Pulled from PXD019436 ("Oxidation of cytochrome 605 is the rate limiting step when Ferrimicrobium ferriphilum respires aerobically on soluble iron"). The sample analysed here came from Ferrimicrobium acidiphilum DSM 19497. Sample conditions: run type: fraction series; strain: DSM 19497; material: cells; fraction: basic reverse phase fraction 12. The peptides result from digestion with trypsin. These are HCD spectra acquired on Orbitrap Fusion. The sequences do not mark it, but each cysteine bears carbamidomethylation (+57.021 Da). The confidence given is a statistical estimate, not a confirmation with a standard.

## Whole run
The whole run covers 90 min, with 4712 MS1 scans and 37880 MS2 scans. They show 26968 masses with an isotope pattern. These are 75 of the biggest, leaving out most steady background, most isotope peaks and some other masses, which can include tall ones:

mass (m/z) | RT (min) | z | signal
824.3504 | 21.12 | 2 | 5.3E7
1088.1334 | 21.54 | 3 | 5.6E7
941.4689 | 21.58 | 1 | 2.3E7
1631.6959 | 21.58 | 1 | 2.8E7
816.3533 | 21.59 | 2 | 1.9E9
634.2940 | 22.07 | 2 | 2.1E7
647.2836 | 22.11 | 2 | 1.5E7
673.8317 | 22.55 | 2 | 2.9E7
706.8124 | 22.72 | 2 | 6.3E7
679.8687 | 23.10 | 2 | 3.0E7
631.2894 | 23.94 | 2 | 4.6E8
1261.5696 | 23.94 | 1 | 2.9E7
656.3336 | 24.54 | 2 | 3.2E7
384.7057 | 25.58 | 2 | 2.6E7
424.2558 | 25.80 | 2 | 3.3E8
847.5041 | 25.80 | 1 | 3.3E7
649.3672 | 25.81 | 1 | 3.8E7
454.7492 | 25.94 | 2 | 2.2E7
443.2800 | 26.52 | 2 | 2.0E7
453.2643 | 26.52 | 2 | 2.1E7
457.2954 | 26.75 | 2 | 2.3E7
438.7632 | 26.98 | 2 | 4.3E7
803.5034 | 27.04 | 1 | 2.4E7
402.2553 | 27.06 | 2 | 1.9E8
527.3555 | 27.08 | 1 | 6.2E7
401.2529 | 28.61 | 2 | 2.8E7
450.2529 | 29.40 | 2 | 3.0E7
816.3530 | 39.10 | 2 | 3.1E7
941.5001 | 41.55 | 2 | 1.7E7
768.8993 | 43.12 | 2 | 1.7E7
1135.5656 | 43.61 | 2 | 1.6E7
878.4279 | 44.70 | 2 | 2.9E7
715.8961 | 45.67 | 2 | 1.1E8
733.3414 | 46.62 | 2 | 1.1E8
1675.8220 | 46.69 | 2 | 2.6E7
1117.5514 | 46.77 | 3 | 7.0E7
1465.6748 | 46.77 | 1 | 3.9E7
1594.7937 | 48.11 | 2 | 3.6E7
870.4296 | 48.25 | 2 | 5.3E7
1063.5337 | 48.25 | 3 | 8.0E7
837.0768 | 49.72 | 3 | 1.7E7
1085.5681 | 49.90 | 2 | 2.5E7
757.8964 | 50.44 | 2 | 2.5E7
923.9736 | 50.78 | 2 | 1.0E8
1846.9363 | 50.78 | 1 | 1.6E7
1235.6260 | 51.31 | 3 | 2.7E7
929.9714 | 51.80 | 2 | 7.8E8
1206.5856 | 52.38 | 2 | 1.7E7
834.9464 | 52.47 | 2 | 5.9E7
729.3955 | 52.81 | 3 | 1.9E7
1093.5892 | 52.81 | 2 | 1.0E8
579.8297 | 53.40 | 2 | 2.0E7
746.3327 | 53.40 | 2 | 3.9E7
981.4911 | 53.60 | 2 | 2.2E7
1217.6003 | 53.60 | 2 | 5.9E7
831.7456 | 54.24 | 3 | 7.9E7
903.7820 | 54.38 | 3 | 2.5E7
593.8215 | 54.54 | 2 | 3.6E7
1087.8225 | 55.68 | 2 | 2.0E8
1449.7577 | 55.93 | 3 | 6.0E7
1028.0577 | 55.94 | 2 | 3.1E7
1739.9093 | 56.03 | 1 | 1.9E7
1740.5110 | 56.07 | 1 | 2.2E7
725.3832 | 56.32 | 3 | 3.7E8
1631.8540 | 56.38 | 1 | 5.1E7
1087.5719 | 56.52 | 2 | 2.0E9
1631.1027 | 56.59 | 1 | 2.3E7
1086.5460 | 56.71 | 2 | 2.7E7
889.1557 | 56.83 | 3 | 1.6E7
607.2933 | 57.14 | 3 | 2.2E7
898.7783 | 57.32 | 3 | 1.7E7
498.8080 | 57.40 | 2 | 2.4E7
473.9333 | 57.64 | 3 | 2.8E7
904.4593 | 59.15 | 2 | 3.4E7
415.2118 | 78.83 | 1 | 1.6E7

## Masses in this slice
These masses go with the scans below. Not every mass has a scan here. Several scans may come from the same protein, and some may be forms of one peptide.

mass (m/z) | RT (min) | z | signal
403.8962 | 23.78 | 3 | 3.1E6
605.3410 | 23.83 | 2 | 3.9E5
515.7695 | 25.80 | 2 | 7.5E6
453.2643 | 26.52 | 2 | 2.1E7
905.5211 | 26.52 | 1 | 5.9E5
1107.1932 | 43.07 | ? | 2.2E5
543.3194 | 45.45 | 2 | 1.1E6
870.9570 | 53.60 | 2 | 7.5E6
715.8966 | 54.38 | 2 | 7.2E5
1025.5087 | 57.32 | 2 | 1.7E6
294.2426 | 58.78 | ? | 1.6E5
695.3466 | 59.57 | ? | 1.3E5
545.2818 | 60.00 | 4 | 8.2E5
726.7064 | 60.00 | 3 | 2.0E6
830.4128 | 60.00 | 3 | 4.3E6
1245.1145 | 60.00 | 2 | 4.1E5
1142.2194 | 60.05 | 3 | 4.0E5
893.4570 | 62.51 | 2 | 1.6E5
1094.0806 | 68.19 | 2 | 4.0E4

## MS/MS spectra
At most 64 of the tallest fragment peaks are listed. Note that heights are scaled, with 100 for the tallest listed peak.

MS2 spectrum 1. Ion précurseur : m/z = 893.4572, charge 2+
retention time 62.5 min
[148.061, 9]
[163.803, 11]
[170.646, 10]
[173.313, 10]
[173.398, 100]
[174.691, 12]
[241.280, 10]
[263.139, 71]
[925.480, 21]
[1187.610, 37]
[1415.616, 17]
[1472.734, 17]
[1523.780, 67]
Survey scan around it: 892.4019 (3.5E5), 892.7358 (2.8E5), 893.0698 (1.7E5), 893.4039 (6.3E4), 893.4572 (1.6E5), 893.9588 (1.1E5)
Fragment assignments: y2 at 263.139 | y10 at 1187.610 | y13 at 1472.734 | b14 at 1523.780
Peptide matches:
- EAIDAVIDLEHFGLPF 0.60

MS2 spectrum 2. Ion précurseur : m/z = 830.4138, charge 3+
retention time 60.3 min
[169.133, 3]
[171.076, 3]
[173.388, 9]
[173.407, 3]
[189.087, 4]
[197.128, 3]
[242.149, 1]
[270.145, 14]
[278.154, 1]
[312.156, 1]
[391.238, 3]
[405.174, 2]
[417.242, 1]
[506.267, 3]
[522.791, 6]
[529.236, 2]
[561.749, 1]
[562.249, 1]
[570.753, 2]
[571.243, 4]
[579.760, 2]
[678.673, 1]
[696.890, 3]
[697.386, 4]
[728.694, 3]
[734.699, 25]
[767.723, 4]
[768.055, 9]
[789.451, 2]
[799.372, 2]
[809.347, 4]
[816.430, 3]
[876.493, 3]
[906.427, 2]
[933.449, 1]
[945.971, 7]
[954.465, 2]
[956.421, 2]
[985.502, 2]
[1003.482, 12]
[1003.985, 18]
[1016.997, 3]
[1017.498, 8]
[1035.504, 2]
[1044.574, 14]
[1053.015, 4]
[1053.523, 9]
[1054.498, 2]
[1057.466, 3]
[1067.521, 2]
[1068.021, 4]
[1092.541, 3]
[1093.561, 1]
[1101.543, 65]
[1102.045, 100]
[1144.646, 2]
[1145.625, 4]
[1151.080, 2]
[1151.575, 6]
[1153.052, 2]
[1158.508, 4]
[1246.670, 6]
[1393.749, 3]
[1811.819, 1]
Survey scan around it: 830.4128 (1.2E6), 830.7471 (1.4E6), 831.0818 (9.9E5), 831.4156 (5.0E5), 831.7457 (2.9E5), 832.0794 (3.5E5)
Fragment assignments: y2 at 278.154 | y3 at 391.238 | y4 at 506.267 | y7 at 789.451 | y8 at 876.493 | y10 at 1044.574 | y10++ at 522.791 | y11 at 1145.625 | y12 at 1246.670 | y13 at 1393.749 | y15++ at 816.430 | y18++ at 945.971 | y19++ at 1003.482 | y20++ at 1053.015 | y21++ at 1101.543 | y21+++ at 734.699 | y22++ at 1151.080 | y22+++ at 767.723 | b2 at 189.087 | y21-H2O++ at 1092.541 | b2-H2O at 171.076 | b3-H2O at 270.145 | int(PVD) at 312.156 | y22+++ iso1 at 768.055 | y19++ iso1 at 1003.985 | y20++ iso1 at 1053.523 | y21++ iso1 at 1102.045 | y22++ iso1 at 1151.575
Peptide matches:
- STVPVDGSDTHFTTPASLAVDLMK 0.99

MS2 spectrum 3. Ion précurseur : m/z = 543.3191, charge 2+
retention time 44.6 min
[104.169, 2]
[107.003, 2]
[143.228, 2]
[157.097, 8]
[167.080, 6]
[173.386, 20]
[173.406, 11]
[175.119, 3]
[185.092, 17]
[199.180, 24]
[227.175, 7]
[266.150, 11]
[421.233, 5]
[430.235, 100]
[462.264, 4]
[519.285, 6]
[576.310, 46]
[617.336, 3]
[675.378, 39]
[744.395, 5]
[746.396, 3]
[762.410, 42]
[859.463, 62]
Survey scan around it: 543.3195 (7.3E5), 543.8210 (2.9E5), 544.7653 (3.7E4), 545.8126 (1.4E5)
Fragment assignments: y1 at 175.119 | y4 at 462.264 | y5 at 519.285 | y6 at 576.310 | y7 at 675.378 | y8 at 762.410 | y9 at 859.463 | y9++ at 430.235 | b2 at 227.175 | y8-H2O at 744.395 | y9-H2O++ at 421.233 | a2 at 199.180 | int(VG) at 157.097 | int(PS-H2O) at 167.080 | int(PS) at 185.092
Peptide matches:
- LIPSVGGSSIR 0.99

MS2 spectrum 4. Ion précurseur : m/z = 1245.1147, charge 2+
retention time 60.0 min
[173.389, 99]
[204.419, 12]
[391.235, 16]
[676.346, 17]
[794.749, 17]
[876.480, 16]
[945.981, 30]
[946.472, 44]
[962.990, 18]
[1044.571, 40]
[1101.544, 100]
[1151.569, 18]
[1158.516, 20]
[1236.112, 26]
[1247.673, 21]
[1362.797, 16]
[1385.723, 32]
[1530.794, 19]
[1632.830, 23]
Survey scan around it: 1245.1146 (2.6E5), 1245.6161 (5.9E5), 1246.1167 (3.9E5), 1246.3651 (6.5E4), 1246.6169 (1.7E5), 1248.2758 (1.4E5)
The same neutral mass as scan 2, in a different charge state and at about the same time. Shared peaks include scan 2's y3, y8, y10 and y21++.
Fragment assignments: y3 at 391.235 | y8 at 876.480 | y10 at 1044.571 | y14 at 1530.794 | y21++ at 1101.544 | precursor-H2O++ at 1236.112
Peptide matches:
- STVPVDGSDTHFTTPASLAVDLMK 0.90

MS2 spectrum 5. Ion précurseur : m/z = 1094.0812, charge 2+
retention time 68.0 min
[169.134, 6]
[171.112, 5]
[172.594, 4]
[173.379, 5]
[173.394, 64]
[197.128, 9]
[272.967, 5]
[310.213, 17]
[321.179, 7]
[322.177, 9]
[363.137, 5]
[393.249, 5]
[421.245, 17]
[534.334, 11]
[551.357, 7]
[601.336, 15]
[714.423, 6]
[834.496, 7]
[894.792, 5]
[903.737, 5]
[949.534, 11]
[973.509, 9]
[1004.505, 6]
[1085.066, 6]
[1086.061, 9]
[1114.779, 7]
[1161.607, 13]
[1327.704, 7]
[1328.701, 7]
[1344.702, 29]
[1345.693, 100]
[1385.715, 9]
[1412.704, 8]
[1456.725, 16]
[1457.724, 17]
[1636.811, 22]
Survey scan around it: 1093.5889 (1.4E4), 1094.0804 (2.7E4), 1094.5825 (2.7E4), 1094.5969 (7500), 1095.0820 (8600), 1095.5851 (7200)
Fragment assignments: -
Peptide matches: not identified
A peptide near this m/z would explain some peaks: QLPVIYQPSPDNSISLISSK, 2+, precursor 1093.59. Ions: y3 at 321.179 | b5 at 551.357 | b6 at 714.423 | y8 at 834.496 | y13 at 1344.702

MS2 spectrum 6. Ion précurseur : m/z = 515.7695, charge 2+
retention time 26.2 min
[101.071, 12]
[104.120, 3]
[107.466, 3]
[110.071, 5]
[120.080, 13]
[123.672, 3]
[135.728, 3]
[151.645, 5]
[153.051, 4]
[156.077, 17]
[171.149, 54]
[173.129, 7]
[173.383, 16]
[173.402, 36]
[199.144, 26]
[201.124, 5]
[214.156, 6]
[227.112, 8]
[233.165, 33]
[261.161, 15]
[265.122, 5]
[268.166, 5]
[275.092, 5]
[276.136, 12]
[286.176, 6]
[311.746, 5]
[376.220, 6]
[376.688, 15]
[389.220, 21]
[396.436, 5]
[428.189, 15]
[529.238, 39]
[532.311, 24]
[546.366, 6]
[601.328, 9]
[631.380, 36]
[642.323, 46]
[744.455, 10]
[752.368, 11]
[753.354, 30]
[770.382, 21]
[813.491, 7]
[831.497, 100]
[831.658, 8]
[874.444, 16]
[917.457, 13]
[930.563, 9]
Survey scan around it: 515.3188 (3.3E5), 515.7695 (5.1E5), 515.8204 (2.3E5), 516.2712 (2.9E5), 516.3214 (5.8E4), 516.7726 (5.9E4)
Fragment assignments: y1 at 156.077 | y2 at 227.112 | y4 at 428.189 | y5 at 529.238 | y5++ at 265.122 | y6 at 642.323 | y7 at 770.382 | y8 at 917.457 | b2 at 261.161 | b3 at 389.220 | y7-H2O at 752.368 | y7-NH3 at 753.354 | y7-H2O++ at 376.688 | a2 at 233.165 | int(FQ) at 276.136 | Q immonium at 101.071 | H immonium at 110.071 | F immonium at 120.080
Peptide matches:
- IFQITSNAH 0.99

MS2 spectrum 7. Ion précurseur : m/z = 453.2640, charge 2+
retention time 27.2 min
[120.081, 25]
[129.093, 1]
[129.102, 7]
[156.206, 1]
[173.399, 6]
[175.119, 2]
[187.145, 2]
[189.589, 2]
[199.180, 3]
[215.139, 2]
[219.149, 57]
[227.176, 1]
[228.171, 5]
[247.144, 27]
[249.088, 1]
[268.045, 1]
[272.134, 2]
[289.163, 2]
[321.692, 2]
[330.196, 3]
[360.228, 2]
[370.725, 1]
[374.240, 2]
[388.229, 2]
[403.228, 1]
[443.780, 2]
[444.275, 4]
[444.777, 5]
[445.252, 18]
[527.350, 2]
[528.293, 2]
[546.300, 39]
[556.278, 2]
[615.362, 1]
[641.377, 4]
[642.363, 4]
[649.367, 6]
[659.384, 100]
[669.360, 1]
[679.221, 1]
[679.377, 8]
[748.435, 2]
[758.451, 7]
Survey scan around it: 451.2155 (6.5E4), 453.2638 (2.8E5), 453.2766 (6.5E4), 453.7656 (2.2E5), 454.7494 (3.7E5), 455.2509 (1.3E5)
Fragment assignments: y1 at 175.119 | y2 at 289.163 | y3 at 388.229 | y4 at 445.252 | y5 at 546.300 | y6 at 659.384 | y6++ at 330.196 | y7 at 758.451 | b2 at 247.144 | b3 at 360.228 | y2-NH3 at 272.134 | y5-H2O at 528.293 | y6-H2O at 641.377 | y6-NH3 at 642.363 | y7-H2O++ at 370.725 | a2 at 219.149 | int(LT-CO) at 187.145 | int(LT) at 215.139 | F immonium at 120.081
Peptide matches:
- FVLTGVNR 0.99

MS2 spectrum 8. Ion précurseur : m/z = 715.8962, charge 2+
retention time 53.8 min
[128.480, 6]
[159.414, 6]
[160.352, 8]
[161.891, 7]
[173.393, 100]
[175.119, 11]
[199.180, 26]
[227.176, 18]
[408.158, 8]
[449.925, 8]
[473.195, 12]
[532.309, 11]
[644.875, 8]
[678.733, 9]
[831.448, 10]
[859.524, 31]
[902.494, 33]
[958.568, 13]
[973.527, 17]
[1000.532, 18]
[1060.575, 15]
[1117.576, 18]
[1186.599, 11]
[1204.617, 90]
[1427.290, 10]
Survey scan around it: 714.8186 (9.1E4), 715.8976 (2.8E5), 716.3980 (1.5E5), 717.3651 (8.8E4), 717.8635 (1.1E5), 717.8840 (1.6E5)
Fragment assignments: y1 at 175.119 | y7 at 831.448 | y8 at 902.494 | y9 at 973.527 | y10 at 1060.575 | y11 at 1117.576 | y12 at 1204.617 | b2 at 227.176 | y12-H2O at 1186.599 | a2 at 199.180
Peptide matches:
- ILSGSAADQ[+0.9840]LLSVR 0.90

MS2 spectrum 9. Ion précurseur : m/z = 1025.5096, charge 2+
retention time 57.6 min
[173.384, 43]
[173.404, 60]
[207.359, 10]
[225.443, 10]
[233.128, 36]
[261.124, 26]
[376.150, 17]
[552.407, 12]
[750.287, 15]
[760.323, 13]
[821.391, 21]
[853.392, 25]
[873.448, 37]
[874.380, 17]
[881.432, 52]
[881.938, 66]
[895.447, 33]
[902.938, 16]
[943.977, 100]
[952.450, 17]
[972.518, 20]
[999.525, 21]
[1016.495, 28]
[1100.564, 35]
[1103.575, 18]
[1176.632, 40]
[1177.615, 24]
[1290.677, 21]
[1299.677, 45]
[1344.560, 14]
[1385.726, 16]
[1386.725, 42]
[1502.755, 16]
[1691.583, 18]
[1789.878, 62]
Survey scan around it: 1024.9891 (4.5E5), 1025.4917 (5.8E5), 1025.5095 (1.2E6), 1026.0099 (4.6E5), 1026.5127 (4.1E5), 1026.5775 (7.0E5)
Fragment assignments: y10 at 1176.632 | y11 at 1290.677 | y15 at 1789.878 | y15++ at 895.447 | y16++ at 943.977 | b2 at 261.124 | b6 at 760.323 | b7 at 874.380 | b14++ at 853.392 | b15++ at 902.938 | b16++ at 952.450 | y12-NH3 at 1386.725 | a2 at 233.128 | precursor-H2O++ at 1016.495
Peptide matches:
- YPPECLNPSYHYLAVVK 0.90

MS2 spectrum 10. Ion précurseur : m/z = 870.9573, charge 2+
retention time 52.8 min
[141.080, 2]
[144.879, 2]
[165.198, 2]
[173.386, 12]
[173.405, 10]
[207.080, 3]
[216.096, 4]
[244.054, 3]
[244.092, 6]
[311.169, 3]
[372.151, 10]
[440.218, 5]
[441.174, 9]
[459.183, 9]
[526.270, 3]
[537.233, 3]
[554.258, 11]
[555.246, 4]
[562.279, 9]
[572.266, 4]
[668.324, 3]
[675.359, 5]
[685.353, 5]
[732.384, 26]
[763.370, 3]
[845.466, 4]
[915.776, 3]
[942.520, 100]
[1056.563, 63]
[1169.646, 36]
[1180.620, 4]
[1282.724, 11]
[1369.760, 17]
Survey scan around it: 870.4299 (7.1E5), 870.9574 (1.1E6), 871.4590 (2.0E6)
Fragment assignments: -
Peptide matches: no confident match

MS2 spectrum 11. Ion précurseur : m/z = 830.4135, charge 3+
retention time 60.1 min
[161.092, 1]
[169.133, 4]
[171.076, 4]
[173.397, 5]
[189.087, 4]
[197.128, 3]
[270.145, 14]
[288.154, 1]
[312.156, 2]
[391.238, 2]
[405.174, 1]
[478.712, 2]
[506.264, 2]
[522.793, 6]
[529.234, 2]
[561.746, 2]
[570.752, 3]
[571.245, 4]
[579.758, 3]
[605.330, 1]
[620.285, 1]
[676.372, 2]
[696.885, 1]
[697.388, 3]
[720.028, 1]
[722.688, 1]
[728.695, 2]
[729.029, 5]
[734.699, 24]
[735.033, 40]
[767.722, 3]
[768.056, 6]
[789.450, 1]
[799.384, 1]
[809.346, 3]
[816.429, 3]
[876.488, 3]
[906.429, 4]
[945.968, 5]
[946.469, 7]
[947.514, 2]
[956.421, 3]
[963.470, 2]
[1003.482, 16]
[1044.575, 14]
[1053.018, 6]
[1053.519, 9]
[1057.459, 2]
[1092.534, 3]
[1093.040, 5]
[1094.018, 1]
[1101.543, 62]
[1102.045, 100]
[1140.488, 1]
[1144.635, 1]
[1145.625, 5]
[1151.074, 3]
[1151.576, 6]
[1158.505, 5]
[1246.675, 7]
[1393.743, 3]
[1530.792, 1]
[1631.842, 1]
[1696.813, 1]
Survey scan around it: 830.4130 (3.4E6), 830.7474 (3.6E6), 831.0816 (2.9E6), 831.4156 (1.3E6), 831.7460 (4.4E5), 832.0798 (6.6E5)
The same precursor as scan 2 and at about the same time. Shared peaks include that scan's y15++, y18++, y19++, y20++, y21++, y21+++, y22++ and y22+++.
Fragment assignments: y3 at 391.238 | y4 at 506.264 | y5 at 605.330 | y6 at 676.372 | y7 at 789.450 | y8 at 876.488 | y9 at 947.514 | y10 at 1044.575 | y10++ at 522.793 | y11 at 1145.625 | y12 at 1246.675 | y13 at 1393.743 | y14 at 1530.792 | y15 at 1631.842 | y15++ at 816.429 | y18++ at 945.968 | y19++ at 1003.482 | y20++ at 1053.018 | y21++ at 1101.543 | y21+++ at 734.699 | y22++ at 1151.074 | y22+++ at 767.722 | b2 at 189.087 | b3 at 288.154 | y21-H2O++ at 1092.534 | y21-NH3++ at 1093.040 | b2-H2O at 171.076 | b3-H2O at 270.145 | a2 at 161.092 | int(VP-CO) at 169.133 | int(VP) at 197.128 | int(PVD) at 312.156 | y21+++ iso1 at 735.033 | y22+++ iso1 at 768.056 | y18++ iso1 at 946.469 | y20++ iso1 at 1053.519 | y21++ iso1 at 1102.045 | y22++ iso1 at 1151.576
Peptide matches:
- STVPVDGSDTHFTTPASLAVDLMK 0.99

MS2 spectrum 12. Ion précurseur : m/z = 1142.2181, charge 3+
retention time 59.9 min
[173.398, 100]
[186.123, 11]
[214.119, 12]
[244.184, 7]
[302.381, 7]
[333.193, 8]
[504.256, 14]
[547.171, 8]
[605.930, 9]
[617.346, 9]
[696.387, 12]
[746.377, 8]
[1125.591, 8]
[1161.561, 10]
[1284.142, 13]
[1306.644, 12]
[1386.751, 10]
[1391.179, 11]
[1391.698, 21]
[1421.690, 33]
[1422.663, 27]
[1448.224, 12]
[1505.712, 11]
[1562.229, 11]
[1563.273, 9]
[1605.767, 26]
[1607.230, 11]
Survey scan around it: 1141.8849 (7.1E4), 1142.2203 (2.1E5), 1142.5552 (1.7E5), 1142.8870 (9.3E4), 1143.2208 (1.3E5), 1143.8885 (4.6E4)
Fragment assignments: y2 at 333.193 | y4 at 504.256 | y5 at 617.346 | y6 at 746.377 | y11 at 1306.644 | y12 at 1421.690 | y24++ at 1391.179 | y28++ at 1605.767 | b2 at 214.119 | b10 at 1161.561 | a2 at 186.123
Peptide matches:
- NVSNDLSQFRPLTTNDTVN[+0.9840]GQDLFELGNWK picked at isotope +1 0.80

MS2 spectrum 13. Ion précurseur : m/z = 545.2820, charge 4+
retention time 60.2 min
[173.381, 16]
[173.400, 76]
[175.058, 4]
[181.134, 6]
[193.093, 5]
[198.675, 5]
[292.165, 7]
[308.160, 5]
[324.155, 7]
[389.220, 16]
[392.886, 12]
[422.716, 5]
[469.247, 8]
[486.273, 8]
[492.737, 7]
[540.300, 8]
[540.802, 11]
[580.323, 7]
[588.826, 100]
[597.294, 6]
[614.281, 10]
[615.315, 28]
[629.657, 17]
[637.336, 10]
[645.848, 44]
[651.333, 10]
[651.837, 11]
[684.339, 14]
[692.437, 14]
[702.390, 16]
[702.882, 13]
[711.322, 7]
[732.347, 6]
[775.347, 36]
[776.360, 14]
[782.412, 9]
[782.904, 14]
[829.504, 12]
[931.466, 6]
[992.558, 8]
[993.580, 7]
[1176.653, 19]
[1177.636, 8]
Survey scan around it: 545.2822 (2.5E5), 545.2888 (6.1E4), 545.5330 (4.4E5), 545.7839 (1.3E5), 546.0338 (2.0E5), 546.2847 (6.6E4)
Fragment assignments: y6 at 692.437 | y7 at 829.504 | y8 at 992.558 | y9++ at 540.300 | y10 at 1176.653 | y10++ at 588.826 | y10+++ at 392.886 | y11++ at 645.848 | y12++ at 702.390 | y13++ at 782.412 | y16+++ at 629.657 | b2 at 292.165 | b3 at 389.220 | b4 at 486.273 | b5 at 615.315 | b5++ at 308.160 | b6 at 775.347 | y11-NH3++ at 637.336 | b4-NH3 at 469.247 | b8-H2O++ at 492.737 | int(PPE) at 324.155
Peptide matches:
- KYPPECLNPSYHYLAVVK 0.99

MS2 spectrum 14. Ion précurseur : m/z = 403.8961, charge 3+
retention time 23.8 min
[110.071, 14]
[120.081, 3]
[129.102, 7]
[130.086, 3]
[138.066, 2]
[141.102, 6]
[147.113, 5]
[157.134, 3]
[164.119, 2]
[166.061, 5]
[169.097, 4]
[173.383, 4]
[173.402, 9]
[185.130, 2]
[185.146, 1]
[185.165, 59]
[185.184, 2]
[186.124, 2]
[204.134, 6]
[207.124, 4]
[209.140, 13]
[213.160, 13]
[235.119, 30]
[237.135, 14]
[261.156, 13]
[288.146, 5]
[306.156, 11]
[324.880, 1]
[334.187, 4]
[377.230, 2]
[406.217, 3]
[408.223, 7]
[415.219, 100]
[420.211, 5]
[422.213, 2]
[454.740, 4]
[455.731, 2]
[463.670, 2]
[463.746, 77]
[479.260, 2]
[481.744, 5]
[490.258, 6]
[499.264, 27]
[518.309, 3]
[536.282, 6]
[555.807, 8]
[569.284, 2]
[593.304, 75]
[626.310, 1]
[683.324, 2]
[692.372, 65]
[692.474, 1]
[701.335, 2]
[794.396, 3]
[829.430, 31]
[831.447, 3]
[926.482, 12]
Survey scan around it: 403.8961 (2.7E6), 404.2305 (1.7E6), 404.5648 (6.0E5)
Fragment assignments: y1 at 147.113 | y2 at 204.134 | y3 at 261.156 | y4 at 408.223 | y5 at 479.260 | y6 at 536.282 | y7 at 593.304 | y8 at 692.372 | y9 at 829.430 | y9++ at 415.219 | y10 at 926.482 | y10++ at 463.746 | y11++ at 499.264 | y12++ at 555.807 | b2 at 213.160 | b5 at 518.309 | y1-H2O at 129.102 | y1-NH3 at 130.086 | y2-H2O at 186.124 | a2 at 185.165 | int(AP-CO) at 141.102 | int(IA-CO) at 157.134 | int(AP) at 169.097 | int(IA) at 185.130 | int(PH-CO) at 207.124 | int(HV-CO) at 209.140 | int(PH) at 235.119 | int(HV) at 237.135 | int(APH) at 306.156 | int(PHV) at 334.187 | H immonium at 110.071 | F immonium at 120.081
Peptide matches:
- VIAPHVGGAFGGK 0.99

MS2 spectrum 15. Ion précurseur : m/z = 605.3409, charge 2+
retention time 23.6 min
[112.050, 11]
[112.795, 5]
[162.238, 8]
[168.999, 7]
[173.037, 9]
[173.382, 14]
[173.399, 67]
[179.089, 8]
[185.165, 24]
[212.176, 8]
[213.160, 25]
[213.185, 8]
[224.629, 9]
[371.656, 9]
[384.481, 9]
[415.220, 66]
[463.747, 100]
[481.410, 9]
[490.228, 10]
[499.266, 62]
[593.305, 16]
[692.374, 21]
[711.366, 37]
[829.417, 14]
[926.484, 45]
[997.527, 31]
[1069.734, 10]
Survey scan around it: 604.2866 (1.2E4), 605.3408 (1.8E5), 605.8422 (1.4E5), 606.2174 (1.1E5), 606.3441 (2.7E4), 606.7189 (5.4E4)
The same neutral mass as scan 14, at another charge and at about the same time. The peaks in common include scan 14's b2, y7, y8, y9++, y10, y10++ and y11++.
Fragment assignments: y7 at 593.305 | y8 at 692.374 | y9++ at 415.220 | y10 at 926.484 | y10++ at 463.747 | y11 at 997.527 | y11++ at 499.266 | b2 at 213.160 | a2 at 185.165
Peptide matches:
- VIAPHVGGAFGGK 0.90

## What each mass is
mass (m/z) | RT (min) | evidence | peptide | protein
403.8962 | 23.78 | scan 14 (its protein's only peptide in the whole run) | VIAPHVGGAFGGK | cutL4 (rests on one peptide)
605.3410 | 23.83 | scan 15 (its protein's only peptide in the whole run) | VIAPHVGGAFGGK | cutL4 (rests on one peptide)
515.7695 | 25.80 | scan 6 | IFQITSNAH | sdhA
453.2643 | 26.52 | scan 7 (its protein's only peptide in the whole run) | FVLTGVNR | Glycosyltransferase RgtA/B/C/D-like domain-containing protein (A0A0D8FQC8) (rests on one peptide)
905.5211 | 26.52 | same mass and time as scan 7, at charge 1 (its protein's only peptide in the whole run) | FVLTGVNR | Glycosyltransferase RgtA/B/C/D-like domain-containing protein (A0A0D8FQC8) (rests on one peptide)
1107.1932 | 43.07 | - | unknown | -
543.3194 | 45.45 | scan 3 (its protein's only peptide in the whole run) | LIPSVGGSSIR | YGGT family protein (A0A0D8FU24) (rests on one peptide)
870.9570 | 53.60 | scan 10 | unknown | -
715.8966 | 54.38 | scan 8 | ILSGSAADQ[+0.9840]LLSVR | dnaN
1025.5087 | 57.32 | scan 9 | YPPECLNPSYHYLAVVK | cypB
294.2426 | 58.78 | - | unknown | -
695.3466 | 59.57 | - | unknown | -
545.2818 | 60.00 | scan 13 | KYPPECLNPSYHYLAVVK | cypB
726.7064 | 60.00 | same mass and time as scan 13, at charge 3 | KYPPECLNPSYHYLAVVK | cypB
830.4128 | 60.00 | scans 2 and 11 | STVPVDGSDTHFTTPASLAVDLMK | dnaN
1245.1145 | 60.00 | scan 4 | STVPVDGSDTHFTTPASLAVDLMK | dnaN
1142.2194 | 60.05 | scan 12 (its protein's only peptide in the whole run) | NVSNDLSQFRPLTTNDTVN[+0.9840]GQDLFELGNWK picked at isotope +1 (uncertain) | Glycosyltransferase RgtA/B/C/D-like domain-containing protein (A0A0D8FQC8), if the peptide is right (rests on one peptide)
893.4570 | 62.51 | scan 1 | EAIDAVIDLEHFGLPF (uncertain) | sdhA, if the peptide is right
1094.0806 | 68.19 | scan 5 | unknown | -

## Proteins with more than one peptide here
- Scans 2, 4, 8 and 11: 2 peptides of DNA polymerase III subunit beta (dnaN, A0A0D8FT37). These scans cover residues 52-75 and 203-216 of its 368 residues.
- Scans 9 and 13: 2 peptides of Peptidyl-prolyl cis-trans isomerase (cypB, A0A0D8FTG1). These scans cover residues 95-112 of its 264 residues.